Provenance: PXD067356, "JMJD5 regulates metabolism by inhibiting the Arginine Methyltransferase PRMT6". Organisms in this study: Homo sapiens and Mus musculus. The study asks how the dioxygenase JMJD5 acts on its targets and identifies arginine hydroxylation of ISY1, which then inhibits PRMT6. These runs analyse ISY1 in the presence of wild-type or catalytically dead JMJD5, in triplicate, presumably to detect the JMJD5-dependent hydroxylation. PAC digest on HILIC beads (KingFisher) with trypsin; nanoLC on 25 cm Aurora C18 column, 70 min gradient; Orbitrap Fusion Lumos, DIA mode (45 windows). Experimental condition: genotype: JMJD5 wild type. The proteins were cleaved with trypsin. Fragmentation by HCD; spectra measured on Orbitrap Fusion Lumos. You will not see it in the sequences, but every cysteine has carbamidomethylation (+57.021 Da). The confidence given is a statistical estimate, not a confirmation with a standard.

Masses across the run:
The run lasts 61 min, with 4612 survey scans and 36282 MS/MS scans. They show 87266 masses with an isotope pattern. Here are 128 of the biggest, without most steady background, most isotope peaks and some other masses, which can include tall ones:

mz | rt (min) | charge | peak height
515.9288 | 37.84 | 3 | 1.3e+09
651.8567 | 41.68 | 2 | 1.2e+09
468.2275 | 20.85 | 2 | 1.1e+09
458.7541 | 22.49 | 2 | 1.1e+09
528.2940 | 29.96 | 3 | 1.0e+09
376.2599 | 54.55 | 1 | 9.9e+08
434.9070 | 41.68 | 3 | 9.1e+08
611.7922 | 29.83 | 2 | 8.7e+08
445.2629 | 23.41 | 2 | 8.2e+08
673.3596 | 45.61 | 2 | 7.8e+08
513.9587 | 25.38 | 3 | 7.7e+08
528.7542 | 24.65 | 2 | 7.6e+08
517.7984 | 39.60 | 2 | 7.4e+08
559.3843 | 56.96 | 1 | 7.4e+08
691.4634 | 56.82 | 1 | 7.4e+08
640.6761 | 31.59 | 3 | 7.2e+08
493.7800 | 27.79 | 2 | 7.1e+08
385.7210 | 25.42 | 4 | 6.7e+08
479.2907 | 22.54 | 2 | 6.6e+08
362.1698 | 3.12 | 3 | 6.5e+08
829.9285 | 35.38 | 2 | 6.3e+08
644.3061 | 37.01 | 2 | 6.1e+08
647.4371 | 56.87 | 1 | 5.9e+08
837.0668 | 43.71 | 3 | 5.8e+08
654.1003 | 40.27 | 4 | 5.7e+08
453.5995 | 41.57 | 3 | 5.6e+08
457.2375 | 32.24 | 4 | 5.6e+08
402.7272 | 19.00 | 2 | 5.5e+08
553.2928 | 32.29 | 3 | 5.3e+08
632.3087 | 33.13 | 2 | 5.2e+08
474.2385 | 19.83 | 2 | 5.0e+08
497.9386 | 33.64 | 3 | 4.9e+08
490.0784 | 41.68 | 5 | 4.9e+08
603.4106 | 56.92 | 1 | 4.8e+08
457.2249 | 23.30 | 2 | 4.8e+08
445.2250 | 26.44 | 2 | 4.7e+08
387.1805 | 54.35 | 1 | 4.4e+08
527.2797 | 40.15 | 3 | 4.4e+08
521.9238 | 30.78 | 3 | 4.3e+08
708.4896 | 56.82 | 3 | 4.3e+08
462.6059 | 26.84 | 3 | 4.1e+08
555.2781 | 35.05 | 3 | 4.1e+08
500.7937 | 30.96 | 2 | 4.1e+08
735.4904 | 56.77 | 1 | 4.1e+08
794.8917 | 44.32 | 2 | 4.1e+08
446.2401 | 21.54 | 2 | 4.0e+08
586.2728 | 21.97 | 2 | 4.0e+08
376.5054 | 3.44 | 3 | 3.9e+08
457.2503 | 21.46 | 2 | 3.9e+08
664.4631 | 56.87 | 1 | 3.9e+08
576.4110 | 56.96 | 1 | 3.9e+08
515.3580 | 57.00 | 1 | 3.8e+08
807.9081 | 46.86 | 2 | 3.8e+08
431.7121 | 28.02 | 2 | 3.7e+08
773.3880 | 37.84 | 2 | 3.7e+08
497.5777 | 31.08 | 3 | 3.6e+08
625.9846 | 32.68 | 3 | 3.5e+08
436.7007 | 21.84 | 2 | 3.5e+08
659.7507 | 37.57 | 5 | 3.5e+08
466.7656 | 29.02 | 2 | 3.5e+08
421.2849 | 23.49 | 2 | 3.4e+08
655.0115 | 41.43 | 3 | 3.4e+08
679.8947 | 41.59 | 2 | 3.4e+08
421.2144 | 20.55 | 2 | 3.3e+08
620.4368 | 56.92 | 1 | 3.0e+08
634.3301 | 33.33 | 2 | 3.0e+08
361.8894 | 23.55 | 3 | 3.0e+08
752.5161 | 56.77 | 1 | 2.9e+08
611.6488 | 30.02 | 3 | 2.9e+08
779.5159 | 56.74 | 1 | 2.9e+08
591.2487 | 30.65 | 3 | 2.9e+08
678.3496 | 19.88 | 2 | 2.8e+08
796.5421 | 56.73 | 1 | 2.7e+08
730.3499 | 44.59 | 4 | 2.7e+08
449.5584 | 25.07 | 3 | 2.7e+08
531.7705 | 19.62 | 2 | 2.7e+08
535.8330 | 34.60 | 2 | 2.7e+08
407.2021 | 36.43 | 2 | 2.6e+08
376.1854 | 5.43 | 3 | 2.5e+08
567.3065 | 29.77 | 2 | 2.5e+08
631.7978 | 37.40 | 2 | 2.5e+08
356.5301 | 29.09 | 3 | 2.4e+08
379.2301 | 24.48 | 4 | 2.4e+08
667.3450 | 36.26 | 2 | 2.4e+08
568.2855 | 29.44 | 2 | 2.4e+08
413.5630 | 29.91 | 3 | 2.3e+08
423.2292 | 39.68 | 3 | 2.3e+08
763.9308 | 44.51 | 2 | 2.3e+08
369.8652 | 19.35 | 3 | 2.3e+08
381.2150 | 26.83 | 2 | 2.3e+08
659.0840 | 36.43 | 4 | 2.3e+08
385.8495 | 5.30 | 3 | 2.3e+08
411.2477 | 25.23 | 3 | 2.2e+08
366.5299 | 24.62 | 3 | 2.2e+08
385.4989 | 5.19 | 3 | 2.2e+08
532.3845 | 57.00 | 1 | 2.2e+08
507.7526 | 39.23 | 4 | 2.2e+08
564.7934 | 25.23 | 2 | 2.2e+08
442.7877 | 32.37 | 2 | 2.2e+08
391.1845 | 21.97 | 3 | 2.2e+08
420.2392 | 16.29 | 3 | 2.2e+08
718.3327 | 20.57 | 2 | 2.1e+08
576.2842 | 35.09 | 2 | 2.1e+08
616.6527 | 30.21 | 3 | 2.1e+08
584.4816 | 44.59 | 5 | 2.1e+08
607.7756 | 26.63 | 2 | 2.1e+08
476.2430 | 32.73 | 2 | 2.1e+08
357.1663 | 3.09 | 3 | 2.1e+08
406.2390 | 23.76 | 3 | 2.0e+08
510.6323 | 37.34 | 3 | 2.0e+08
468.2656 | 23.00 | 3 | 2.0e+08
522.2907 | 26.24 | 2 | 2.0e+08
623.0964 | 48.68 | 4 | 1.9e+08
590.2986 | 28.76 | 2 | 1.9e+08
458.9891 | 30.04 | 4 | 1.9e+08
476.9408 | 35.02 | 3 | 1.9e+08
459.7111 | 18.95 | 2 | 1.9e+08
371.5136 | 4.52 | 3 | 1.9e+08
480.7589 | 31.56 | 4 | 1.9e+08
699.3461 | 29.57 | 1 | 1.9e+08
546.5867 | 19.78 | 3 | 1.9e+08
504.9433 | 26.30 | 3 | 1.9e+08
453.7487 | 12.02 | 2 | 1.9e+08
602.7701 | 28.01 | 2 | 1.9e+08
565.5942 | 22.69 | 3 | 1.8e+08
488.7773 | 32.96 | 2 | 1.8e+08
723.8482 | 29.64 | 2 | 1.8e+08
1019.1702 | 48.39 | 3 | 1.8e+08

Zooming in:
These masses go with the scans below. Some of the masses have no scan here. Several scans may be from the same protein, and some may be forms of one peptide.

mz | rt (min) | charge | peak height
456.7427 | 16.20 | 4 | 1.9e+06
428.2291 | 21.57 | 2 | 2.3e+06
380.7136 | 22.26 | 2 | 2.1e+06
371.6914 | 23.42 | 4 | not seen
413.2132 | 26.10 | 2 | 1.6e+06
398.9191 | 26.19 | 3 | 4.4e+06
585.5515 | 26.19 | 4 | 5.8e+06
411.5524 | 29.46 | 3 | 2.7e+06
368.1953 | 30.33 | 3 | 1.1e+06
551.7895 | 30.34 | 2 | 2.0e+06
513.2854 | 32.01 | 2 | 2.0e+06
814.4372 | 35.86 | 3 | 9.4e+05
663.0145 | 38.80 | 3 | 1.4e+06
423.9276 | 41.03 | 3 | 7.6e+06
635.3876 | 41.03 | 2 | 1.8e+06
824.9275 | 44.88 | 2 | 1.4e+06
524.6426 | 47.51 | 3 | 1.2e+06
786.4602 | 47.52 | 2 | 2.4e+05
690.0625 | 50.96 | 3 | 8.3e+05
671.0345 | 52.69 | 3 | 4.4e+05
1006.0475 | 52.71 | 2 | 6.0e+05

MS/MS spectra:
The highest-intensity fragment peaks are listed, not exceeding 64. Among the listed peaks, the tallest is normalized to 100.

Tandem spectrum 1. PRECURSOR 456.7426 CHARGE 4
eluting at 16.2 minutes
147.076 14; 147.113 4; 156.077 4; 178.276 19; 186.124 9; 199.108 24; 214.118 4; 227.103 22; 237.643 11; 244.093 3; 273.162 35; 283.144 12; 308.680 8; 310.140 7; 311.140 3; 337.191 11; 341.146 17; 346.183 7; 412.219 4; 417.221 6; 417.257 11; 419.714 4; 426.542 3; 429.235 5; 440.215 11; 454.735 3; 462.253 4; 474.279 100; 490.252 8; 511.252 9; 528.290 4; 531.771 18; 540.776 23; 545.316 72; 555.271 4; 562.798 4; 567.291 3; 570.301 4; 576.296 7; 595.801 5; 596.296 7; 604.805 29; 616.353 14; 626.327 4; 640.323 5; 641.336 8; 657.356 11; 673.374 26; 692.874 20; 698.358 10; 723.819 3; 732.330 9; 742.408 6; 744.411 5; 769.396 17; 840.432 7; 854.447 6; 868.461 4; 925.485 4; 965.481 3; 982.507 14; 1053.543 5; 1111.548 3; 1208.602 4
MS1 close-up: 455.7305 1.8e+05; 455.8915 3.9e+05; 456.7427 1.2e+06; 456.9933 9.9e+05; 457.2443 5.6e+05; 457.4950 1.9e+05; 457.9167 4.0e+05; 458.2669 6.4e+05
Ion assignments: 147.11 [y1], 417.26 [y4], 474.28 [y5], 237.64 [y5^2], 545.32 [y6], 273.16 [y6^2], 616.35 [y7], 308.68 [y7^2], 673.37 [y8], 337.19 [y8^2], 744.41 [y9], 657.36 [y15^2], 692.87 [y16^2], 462.25 [y16^3], 742.41 [y17^2], 227.10 [b2], 341.15 [b3], 440.22 [b4], 511.25 [b5], 454.74 [b9^2], 490.25 [b10^2], 540.78 [b11^2], 576.30 [b12^2], 1208.60 [b13], 604.81 [b13^2], 640.32 [b14^2], 186.12 [y2-H2O], 528.29 [y6-NH3], 417.22 [b8-H2O^2], 531.77 [b11-H2O^2], 567.29 [b12-H2O^2], 595.80 [b13-H2O^2], 596.30 [b13-NH3^2], 199.11 [a2], 412.22 [a4], 214.12 [int NV], 244.09 [int EN], 570.30 [int PRSGAT]
Interpretation: PENVAPRSGATAGAAGGRGK [near certain, 99%]

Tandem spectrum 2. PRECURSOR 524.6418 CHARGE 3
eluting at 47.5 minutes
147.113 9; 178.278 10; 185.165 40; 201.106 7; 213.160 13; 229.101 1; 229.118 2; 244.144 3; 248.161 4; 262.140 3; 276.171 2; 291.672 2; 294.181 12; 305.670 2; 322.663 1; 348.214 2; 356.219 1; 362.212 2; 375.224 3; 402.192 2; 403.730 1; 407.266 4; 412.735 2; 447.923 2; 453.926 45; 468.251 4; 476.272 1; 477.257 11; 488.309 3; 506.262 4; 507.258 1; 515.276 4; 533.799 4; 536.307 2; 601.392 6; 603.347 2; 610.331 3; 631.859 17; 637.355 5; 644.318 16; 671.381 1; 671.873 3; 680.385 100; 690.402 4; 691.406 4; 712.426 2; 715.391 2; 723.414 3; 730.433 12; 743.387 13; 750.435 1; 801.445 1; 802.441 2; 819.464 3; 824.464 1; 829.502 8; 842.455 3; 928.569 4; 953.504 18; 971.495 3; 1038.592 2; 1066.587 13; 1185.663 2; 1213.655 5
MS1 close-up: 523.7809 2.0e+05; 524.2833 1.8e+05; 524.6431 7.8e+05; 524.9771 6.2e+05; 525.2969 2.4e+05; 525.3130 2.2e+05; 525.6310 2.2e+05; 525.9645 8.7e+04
Ion assignments: 147.11 [y1], 294.18 [y2], 407.27 [y3], 536.31 [y4], 637.36 [y5], 750.44 [y6], 603.35 [y10^2], 631.86 [y11^2], 680.39 [y12^2], 453.93 [y12^3], 213.16 [b2], 723.41 [b7], 362.21 [b7^2], 276.17 [y2-H2O], 671.38 [y12-H2O^2], 671.87 [y12-NH3^2], 185.17 [a2], 229.12 [int EV], 610.33 [int PGAREV]
Interpretation: LVPGAREVLTEIFK [near certain, 99%]

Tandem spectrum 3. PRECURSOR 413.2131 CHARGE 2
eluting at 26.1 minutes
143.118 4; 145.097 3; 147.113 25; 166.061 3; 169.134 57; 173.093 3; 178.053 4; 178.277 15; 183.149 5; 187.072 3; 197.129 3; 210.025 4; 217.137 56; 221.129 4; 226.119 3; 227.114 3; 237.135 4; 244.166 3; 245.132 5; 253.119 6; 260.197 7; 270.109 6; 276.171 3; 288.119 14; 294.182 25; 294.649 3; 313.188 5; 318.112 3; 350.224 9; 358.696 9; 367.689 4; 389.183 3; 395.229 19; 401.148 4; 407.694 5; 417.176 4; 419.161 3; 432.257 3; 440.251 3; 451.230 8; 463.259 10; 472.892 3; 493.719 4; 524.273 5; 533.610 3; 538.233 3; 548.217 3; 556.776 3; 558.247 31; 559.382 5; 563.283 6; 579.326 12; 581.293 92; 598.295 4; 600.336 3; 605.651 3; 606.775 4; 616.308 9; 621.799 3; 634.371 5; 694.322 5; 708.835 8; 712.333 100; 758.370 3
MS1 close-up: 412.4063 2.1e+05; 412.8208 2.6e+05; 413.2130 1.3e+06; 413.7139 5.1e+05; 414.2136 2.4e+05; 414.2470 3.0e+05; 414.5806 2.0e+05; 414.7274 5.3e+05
Ion assignments: 147.11 [y1], 294.18 [y2], 395.23 [y3], 524.27 [y4], 581.29 [y5], 712.33 [y6], 245.13 [b2], 276.17 [y2-H2O], 563.28 [y5-H2O], 694.32 [y6-H2O], 217.14 [a2], 187.07 [int GE], 270.11 [int GET-H2O], 288.12 [int GET], 318.11 [int MGE], 419.16 [int MGET]
Interpretation: IMGETFK [near certain, 99%]

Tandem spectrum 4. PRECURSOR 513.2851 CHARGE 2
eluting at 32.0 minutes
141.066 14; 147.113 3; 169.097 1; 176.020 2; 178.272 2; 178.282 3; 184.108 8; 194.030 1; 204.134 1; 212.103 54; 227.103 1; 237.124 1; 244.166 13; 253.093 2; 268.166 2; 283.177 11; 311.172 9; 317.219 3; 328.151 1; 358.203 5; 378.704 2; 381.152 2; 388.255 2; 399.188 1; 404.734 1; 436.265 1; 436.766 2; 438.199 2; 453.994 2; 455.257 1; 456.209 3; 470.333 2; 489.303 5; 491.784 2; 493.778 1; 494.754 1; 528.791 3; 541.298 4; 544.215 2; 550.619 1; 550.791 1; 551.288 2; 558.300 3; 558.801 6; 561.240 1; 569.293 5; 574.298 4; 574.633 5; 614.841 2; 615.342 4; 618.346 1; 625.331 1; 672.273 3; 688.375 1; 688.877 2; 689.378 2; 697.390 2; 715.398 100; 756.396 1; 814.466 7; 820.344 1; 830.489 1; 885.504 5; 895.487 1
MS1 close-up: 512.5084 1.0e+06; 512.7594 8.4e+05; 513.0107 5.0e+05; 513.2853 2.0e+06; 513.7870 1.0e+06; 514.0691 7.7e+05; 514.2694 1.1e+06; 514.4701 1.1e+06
Ion assignments: no ion series assigned
Interpretation: no reliable match

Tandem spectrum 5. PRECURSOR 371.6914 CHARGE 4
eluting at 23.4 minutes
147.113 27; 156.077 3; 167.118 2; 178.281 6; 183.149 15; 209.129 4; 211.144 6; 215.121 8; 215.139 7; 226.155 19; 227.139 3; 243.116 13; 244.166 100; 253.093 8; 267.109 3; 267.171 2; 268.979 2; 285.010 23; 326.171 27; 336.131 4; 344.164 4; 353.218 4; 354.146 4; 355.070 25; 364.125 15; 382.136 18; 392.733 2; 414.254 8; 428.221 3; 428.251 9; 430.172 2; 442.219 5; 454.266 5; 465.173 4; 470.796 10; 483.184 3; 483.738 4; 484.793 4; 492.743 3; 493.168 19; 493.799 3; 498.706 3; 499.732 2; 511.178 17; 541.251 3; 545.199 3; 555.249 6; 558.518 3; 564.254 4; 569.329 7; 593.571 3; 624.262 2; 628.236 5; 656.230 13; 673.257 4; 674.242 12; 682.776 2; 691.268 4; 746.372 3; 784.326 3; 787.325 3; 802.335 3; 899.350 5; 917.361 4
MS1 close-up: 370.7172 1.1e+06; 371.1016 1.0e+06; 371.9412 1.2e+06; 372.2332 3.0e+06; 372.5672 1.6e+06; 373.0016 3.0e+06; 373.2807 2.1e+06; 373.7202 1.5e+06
Ion assignments: 147.11 [y1], 244.17 [y2], 569.33 [y5], 624.26 [b5], 787.33 [b6], 226.16 [y2-H2O], 227.14 [y2-NH3], 454.27 [y4-H2O], 215.14 [a2], 326.17 [int PLD], 364.13 [int EDH-H2O], 382.14 [int EDH], 430.17 [int HEY], 511.18 [int EDHE], 545.20 [int DHEY]
Interpretation: LEDHEYKPLDPK [very likely, 90%]

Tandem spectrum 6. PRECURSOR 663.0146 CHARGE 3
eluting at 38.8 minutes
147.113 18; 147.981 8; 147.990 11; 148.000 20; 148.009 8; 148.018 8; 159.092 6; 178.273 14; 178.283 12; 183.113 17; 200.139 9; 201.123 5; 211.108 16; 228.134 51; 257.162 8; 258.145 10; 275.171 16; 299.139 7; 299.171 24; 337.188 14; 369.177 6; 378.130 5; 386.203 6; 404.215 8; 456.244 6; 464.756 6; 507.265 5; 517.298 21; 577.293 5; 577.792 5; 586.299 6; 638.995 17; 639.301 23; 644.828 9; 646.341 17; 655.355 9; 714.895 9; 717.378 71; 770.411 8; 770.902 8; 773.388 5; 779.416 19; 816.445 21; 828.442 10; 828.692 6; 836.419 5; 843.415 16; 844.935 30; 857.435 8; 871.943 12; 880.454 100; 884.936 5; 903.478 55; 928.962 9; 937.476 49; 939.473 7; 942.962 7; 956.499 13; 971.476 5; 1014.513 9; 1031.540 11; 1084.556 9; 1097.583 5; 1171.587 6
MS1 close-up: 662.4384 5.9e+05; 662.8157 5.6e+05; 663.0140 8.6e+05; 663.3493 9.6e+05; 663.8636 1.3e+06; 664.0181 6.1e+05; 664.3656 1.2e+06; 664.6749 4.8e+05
Ion assignments: 147.11 [y1], 275.17 [y2], 404.22 [y3], 517.30 [y4], 646.34 [y5], 717.38 [y6], 816.45 [y7], 903.48 [y8], 1031.54 [y9], 714.90 [y12^2], 779.42 [y13^2], 844.94 [y14^2], 880.45 [y15^2], 937.48 [y16^2], 228.13 [b2], 299.17 [b3], 843.42 [b7], 956.50 [b8], 1084.56 [b9], 1171.59 [b10], 586.30 [b10^2], 257.16 [y2-H2O], 258.15 [y2-NH3], 386.20 [y3-H2O], 1014.51 [y9-NH3], 507.27 [y9-H2O^2], 770.41 [y13-H2O^2], 770.90 [y13-NH3^2], 836.42 [y14-NH3^2], 871.94 [y15-NH3^2], 928.96 [y16-NH3^2], 211.11 [b2-NH3], 939.47 [b8-NH3], 577.29 [b10-H2O^2], 200.14 [a2], 577.79 [b10-H2O^2 isotope]
Interpretation: LNAMERQLQSVAELEQK [near certain, 99%]

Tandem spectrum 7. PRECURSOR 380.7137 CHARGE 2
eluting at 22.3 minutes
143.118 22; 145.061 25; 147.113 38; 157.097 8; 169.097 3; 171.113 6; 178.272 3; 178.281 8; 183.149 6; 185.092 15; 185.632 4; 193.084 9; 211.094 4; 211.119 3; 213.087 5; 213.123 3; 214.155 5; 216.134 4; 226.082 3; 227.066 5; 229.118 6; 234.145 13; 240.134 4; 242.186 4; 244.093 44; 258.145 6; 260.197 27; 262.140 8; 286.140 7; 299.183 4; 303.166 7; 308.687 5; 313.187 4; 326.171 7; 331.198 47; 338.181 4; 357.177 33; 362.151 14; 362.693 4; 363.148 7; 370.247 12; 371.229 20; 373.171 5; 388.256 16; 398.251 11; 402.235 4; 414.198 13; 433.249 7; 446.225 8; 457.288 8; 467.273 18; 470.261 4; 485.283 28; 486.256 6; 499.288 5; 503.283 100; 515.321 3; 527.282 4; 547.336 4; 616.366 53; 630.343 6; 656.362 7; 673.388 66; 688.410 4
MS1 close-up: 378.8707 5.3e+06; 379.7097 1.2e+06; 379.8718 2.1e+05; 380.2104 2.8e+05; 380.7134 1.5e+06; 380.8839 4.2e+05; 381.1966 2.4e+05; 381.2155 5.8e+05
Ion assignments: 147.11 [y1], 260.20 [y2], 388.26 [y3], 503.28 [y4], 616.37 [y5], 308.69 [y5^2], 673.39 [y6], 145.06 [b2], 258.15 [b3], 373.17 [b4], 242.19 [y2-H2O], 370.25 [y3-H2O], 371.23 [y3-NH3], 486.26 [y4-NH3], 656.36 [y6-NH3], 240.13 [b3-H2O], 143.12 [int GL-CO], 171.11 [int GL], 229.12 [int LD], 244.09 [int DQ], 286.14 [int GLD], 357.18 [int LDQ], 414.20 [int GLDQ], 470.26 [int LDQI]
Interpretation: SGLDQIK [near certain, 99%]

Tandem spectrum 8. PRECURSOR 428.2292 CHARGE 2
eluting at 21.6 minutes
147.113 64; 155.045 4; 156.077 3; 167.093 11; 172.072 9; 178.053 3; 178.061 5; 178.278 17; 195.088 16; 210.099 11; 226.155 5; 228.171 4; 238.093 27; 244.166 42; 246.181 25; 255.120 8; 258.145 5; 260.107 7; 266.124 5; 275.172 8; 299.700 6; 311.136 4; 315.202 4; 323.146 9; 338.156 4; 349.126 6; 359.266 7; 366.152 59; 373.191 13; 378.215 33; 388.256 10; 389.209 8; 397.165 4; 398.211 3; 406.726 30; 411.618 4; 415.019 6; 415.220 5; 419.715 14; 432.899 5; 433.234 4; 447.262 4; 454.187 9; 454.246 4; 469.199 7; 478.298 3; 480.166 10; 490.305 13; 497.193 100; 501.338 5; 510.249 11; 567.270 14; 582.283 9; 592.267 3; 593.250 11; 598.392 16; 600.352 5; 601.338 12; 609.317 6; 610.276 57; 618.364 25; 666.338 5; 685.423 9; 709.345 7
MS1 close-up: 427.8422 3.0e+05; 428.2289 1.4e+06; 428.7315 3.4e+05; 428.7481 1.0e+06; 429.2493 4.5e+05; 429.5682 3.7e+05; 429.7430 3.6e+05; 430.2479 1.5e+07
Ion assignments: 147.11 [y1], 246.18 [y2], 359.27 [y3], 490.31 [y4], 618.36 [y5], 378.22 [y6^2], 238.09 [b2], 366.15 [b3], 497.19 [b4], 610.28 [b5], 709.35 [b6], 228.17 [y2-H2O], 601.34 [y5-NH3], 349.13 [b3-NH3], 480.17 [b4-NH3], 592.27 [b5-H2O], 593.25 [b5-NH3], 210.10 [a2], 338.16 [a3], 469.20 [a4], 582.28 [a5], 419.72 [parent-NH3^2], 260.11 [int QM], 266.12 [int HQ], 373.19 [int QML], 397.17 [int HQM], 510.25 [int HQML]
Interpretation: [Carbamyl]-GHQMLVK [very likely, 90%]

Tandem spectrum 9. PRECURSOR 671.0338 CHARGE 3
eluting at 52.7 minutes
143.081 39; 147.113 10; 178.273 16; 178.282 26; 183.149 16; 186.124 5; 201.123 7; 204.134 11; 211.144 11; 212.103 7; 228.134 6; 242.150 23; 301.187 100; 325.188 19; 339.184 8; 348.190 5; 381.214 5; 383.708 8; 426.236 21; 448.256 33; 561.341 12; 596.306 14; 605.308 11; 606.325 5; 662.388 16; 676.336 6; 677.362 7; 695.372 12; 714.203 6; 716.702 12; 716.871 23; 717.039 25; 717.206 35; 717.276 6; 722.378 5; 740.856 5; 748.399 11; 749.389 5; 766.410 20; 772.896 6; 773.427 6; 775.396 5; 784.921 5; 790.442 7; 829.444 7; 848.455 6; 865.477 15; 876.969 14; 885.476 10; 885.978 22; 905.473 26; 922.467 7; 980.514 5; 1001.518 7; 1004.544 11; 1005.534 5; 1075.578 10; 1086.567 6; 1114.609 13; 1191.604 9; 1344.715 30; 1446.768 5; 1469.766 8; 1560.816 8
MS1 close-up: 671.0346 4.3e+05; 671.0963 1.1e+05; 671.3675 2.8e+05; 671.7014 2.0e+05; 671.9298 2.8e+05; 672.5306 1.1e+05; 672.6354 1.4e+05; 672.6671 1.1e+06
Ion assignments: 147.11 [y1], 204.13 [y2], 301.19 [y3], 448.26 [y4], 561.34 [y5], 662.39 [y6], 790.44 [y7], 905.47 [y8], 1004.54 [y9], 1075.58 [y10], 1344.72 [y13], 885.48 [y17^2], 143.08 [b1], 242.15 [b2], 865.48 [b8], 186.12 [y2-H2O], 876.97 [y17-NH3^2], 848.46 [b8-NH3], 183.15 [int PI-CO], 211.14 [int PI], 228.13 [int IN], 325.19 [int PIN], 426.24 [int PINT]
Interpretation: [Carbamyl]-VVPINTPTAAVDQTLFPGK [very likely, 90%]

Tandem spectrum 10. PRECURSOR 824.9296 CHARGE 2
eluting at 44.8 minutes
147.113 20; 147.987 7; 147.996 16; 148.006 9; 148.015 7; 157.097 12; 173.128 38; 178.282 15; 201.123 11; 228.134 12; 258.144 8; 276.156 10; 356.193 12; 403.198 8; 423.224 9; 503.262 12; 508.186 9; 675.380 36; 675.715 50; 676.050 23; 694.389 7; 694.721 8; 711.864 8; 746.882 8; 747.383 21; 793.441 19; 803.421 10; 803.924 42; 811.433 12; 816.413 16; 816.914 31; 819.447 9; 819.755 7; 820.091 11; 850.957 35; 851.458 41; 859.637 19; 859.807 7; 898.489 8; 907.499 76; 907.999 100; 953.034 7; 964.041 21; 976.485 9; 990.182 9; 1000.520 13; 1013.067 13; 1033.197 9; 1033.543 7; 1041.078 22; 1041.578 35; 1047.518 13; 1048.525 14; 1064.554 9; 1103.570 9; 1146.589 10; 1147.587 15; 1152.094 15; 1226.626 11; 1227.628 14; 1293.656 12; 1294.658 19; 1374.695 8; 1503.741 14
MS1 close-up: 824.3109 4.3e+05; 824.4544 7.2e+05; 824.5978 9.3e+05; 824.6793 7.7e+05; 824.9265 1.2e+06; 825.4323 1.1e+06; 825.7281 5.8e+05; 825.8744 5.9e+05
Ion assignments: 147.11 [y1], 276.16 [y2], 423.22 [y3], 976.49 [y8], 1047.52 [y9], 1146.59 [y10], 1293.66 [y11], 746.88 [y13^2], 157.10 [b1], 228.13 [b2], 356.19 [b3], 503.26 [b4], 1226.63 [b11], 258.14 [y2-H2O], 816.41 [parent-NH3^2], 816.91 [parent-NH3^2 isotope], 1048.53 [y9 isotope], 1227.63 [b11 isotope]
Interpretation: [Carbamyl]-LAQFVARNGPEFEK [very likely, 85%]

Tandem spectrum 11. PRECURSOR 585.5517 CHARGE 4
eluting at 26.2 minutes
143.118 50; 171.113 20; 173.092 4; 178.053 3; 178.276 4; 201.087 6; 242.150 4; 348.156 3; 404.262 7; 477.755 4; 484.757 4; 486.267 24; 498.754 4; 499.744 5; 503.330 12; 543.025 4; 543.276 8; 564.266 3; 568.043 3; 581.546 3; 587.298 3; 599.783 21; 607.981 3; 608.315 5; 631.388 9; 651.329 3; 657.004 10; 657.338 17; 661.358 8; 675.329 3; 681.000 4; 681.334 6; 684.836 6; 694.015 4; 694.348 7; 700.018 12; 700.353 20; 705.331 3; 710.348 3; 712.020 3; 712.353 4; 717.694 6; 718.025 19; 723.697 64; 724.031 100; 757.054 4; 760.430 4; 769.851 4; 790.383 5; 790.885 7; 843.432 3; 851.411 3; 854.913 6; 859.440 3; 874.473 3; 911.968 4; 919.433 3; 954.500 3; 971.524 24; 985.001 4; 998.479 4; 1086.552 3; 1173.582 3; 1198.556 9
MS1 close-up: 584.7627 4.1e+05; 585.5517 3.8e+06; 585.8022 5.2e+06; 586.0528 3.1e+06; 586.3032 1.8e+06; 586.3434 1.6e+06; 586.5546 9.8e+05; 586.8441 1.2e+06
Ion assignments: 404.26 [y3], 503.33 [y4], 631.39 [y5], 760.43 [y6], 874.47 [y7], 971.52 [y8], 486.27 [y8^2], 1086.55 [y9], 1173.58 [y10], 587.30 [y10^2], 607.98 [y15^3], 985.00 [y16^2], 657.00 [y16^3], 700.02 [y17^3], 723.70 [y18^3], 543.03 [y18^4], 171.11 [b2], 242.15 [b3], 684.84 [b12^2], 790.38 [b14^2], 854.91 [b15^2], 954.50 [y8-NH3], 477.76 [y8-NH3^2], 143.12 [a2], 173.09 [int AE-CO], 201.09 [int AE], 348.16 [int AEF], 543.28 [y18^4 isotope], 608.32 [y15^3 isotope], 657.34 [y16^3 isotope], 700.35 [y17^3 isotope], 724.03 [y18^3 isotope], 790.89 [b14^2 isotope]
Interpretation: AVAEFLNRQHSDPNEQVTRK [near certain, 99%]

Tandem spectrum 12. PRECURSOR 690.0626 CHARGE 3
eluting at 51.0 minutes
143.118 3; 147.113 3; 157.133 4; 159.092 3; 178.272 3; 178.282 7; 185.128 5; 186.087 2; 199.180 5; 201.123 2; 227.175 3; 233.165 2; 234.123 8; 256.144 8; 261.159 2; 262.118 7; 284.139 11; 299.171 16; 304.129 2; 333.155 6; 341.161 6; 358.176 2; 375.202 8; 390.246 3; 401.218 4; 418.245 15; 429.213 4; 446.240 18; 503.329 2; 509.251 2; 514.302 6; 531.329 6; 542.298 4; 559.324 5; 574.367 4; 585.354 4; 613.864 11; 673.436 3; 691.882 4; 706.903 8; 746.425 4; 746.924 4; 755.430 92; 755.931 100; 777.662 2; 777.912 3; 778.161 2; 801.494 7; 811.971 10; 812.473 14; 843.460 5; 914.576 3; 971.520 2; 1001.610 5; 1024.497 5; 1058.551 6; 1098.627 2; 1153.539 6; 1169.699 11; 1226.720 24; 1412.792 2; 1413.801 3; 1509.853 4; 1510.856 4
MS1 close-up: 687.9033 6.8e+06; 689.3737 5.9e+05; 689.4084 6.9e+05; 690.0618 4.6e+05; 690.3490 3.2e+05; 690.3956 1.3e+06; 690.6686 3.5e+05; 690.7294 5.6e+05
Ion assignments: 147.11 [y1], 390.25 [y3], 503.33 [y4], 574.37 [y5], 673.44 [y6], 801.49 [y7], 914.58 [y8], 1001.61 [y9], 1169.70 [y11], 585.35 [y11^2], 1226.72 [y12], 613.86 [y12^2], 1412.79 [y13], 706.90 [y13^2], 1509.85 [y14], 755.43 [y14^2], 811.97 [y15^2], 185.13 [b2], 299.17 [b3], 446.24 [b4], 559.32 [b5], 746.43 [y14-H2O^2], 746.92 [y14-NH3^2], 429.21 [b4-NH3], 542.30 [b5-NH3], 157.13 [a2], 418.25 [a4], 531.33 [a5], 186.09 [int AN], 201.12 [int SI], 233.17 [int FI-CO], 234.12 [int NF-CO], 256.14 [int PW-CO], 261.16 [int FI], 262.12 [int NF], 284.14 [int PW], 333.16 [int ANF], 341.16 [int PWG], 375.20 [int NFI], 509.25 [int PWGPA], 159.09 [imm(W)], 755.93 [y14^2 isotope], 812.47 [y15^2 isotope], 1413.80 [y13 isotope], 1510.86 [y14 isotope]
Interpretation: LANFIPWGPASIQVALSRK [near certain, 99%]

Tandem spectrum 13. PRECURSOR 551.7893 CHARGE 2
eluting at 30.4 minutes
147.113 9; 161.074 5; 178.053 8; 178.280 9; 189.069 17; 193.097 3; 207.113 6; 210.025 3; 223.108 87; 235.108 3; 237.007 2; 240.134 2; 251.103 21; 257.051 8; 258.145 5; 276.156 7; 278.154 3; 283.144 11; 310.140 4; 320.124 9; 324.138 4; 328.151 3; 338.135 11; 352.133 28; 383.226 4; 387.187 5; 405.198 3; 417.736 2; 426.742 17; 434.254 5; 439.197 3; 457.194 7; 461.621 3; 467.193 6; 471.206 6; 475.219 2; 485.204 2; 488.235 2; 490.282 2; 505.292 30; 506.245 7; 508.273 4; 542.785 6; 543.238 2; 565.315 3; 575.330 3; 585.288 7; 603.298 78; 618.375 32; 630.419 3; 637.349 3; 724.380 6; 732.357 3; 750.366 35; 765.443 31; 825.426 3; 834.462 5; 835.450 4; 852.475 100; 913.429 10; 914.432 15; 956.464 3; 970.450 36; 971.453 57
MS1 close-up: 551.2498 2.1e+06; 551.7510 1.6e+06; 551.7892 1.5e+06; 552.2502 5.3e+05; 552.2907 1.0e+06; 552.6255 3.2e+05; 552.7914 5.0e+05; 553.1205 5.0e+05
Ion assignments: 147.11 [y1], 278.15 [y2], 434.25 [y3], 505.29 [y4], 618.38 [y5], 765.44 [y6], 383.23 [y6^2], 852.48 [y7], 426.74 [y7^2], 508.27 [y8^2], 251.10 [b2], 338.14 [b3], 485.20 [b4], 825.43 [b7], 956.46 [b8], 834.46 [y7-H2O], 835.45 [y7-NH3], 417.74 [y7-H2O^2], 320.12 [b3-H2O], 467.19 [b4-H2O], 223.11 [a2], 310.14 [a3], 542.79 [parent-H2O^2], 207.11 [int SF-CO], 235.11 [int SF]
Interpretation: SYSFIARMK [near certain, 99%]
Probable second peptide in the scan: MGYFPTEEK, charge 2, m/z 551.25; its peaks: 189.07 [b2], 276.16 [y2], 352.13 [b3], 405.20 [y3], 506.25 [y4], 603.30 [y5], 750.37 [y6], 913.43 [y7], 970.45 [y8]

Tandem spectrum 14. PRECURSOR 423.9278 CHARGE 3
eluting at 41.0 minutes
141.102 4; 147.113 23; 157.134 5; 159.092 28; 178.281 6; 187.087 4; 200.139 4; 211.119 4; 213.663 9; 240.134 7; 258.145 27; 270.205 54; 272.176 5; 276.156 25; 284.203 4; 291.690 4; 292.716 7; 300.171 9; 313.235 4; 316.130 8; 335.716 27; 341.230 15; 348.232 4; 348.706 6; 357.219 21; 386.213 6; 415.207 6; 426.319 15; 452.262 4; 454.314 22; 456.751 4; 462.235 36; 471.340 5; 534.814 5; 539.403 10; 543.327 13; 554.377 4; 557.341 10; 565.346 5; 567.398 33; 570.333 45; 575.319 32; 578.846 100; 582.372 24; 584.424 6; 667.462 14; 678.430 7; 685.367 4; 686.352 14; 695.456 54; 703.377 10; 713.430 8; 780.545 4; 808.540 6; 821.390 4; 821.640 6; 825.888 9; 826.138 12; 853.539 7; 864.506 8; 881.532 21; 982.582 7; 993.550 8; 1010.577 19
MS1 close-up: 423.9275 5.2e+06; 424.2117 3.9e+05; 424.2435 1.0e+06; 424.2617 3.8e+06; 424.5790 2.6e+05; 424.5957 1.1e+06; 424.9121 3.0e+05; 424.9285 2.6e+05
Ion assignments: 147.11 [y1], 276.16 [y2], 462.24 [y3], 575.32 [y4], 703.38 [y5], 543.33 [y8^2], 578.85 [y9^2], 341.23 [b3], 454.31 [b4], 567.40 [b5], 284.20 [b5^2], 695.46 [b6], 348.23 [b6^2], 808.54 [b7], 258.15 [y2-H2O], 685.37 [y5-H2O], 686.35 [y5-NH3], 534.81 [y8-NH3^2], 570.33 [y9-NH3^2], 678.43 [b6-NH3], 157.13 [a2], 313.24 [a3], 426.32 [a4], 539.40 [a5], 667.46 [a6], 780.55 [a7], 272.18 [int LW-CO], 300.17 [int LW], 316.13 [int WE], 159.09 [imm(W)]
Interpretation: IARLLQLWEK [near certain, 99%]

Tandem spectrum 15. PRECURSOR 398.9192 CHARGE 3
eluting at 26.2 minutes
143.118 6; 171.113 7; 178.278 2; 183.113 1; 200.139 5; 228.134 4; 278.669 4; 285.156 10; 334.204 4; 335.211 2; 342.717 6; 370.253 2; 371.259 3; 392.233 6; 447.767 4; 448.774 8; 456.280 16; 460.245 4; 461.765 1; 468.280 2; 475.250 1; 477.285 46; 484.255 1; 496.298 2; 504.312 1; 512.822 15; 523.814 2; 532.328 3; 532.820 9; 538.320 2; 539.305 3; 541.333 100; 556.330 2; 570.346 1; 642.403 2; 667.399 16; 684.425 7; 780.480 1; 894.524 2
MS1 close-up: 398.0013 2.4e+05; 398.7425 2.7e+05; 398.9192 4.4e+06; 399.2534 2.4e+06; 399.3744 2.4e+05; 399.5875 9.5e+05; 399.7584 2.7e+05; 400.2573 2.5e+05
Ion assignments: 684.43 [y6], 342.72 [y6^2], 456.28 [y8^2], 512.82 [y9^2], 541.33 [y10^2], 171.11 [b2], 570.35 [y5-NH3], 667.40 [y6-NH3], 334.20 [y6-NH3^2], 780.48 [y7-NH3], 894.52 [y8-NH3], 447.77 [y8-NH3^2], 504.31 [y9-NH3^2], 532.82 [y10-NH3^2], 143.12 [a2], 200.14 [int LN-CO], 228.13 [int LN], 285.16 [int GLN], 538.32 [int PAGRR]
Interpretation: IGLNLPAGRRK [very likely, 90%]

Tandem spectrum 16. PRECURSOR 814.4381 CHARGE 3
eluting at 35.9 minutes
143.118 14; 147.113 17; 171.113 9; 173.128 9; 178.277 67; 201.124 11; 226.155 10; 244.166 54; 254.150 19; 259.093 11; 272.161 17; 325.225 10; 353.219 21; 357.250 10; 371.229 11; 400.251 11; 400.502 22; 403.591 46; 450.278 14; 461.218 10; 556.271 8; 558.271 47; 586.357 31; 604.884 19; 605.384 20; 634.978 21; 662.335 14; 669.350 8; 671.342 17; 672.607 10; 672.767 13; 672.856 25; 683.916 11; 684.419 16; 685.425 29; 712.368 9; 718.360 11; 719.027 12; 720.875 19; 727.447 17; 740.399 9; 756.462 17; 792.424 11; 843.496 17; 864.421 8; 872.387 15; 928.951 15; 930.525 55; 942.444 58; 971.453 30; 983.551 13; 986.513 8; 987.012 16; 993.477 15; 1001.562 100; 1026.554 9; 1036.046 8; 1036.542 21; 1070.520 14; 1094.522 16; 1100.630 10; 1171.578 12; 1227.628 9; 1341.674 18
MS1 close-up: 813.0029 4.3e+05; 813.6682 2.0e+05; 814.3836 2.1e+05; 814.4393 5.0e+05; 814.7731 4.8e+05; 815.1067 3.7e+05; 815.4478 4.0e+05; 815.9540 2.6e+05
Ion assignments: 147.11 [y1], 244.17 [y2], 357.25 [y3], 586.36 [y6], 685.43 [y7], 756.46 [y8], 843.50 [y9], 930.53 [y10], 1001.56 [y11], 1100.63 [y12], 986.51 [y20^2], 1036.05 [y21^2], 171.11 [b2], 272.16 [b3], 371.23 [b4], 727.45 [b7], 1026.55 [b10], 1227.63 [b12], 1341.67 [b13], 671.34 [b13^2], 720.88 [b14^2], 226.16 [y2-H2O], 983.55 [y11-H2O], 254.15 [b3-H2O], 353.22 [b4-H2O], 662.34 [b13-H2O^2], 712.37 [b14-NH3^2], 143.12 [a2], 173.13 [int TV-CO], 201.12 [int TV], 987.01 [y20^2 isotope]
Interpretation: GLTVVTRSPDSNNVASSAVGTALPK [near certain, 99%]

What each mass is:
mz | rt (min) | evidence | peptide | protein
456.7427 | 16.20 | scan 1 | PENVAPRSGATAGAAGGRGK | CCT4
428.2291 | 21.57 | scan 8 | [Carbamyl]-GHQMLVK | CHERP
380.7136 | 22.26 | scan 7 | SGLDQIK | HECTD4
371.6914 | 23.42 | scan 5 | LEDHEYKPLDPK | CHERP
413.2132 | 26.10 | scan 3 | IMGETFK | HECTD4
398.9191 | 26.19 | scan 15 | IGLNLPAGRRK | TFAP2A (or a close relative)
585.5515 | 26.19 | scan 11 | AVAEFLNRQHSDPNEQVTRK | TFAP2A
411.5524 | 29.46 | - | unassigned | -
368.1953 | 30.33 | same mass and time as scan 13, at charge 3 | SYSFIARMK | CHERP
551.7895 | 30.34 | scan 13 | SYSFIARMK | CHERP
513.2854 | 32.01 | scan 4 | unassigned | -
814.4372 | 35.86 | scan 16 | GLTVVTRSPDSNNVASSAVGTALPK | HECTD4
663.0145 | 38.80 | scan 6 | LNAMERQLQSVAELEQK | HECTD4
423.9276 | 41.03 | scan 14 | IARLLQLWEK | CHERP
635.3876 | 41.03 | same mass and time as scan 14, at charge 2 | IARLLQLWEK | CHERP
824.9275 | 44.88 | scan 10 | [Carbamyl]-LAQFVARNGPEFEK | CHERP
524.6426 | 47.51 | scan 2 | LVPGAREVLTEIFK | HECTD4
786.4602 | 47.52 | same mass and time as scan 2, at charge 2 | LVPGAREVLTEIFK | HECTD4
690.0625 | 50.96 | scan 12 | LANFIPWGPASIQVALSRK | TUBG1 (or a close relative)
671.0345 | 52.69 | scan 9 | [Carbamyl]-VVPINTPTAAVDQTLFPGK | WDR6
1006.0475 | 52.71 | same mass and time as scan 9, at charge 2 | [Carbamyl]-VVPINTPTAAVDQTLFPGK | WDR6

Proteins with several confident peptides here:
- Scans 2, 3, 6, 7 and 16: 5 peptides of Probable E3 ubiquitin-protein ligase HECTD4 (HECTD4, Q9Y4D8). These scans cover residues 943-949, 951-967, 2277-2283, 2335-2359 and 3244-3257 of its 3996 residues.
- Scans 5, 8, 10, 13 and 14: 5 peptides of Calcium homeostasis endoplasmic reticulum protein (CHERP, Q8IWX8). These scans cover residues 19-32, 260-269, 661-672, 845-851 and 902-910 of its 916 residues.
- Scans 11 and 15: 2 peptides of Transcription factor AP-2-alpha (TFAP2A, P05549). These scans cover residues 272-282 and 316-335 of its 437 residues. 1 of the peptides could also come from a close relative.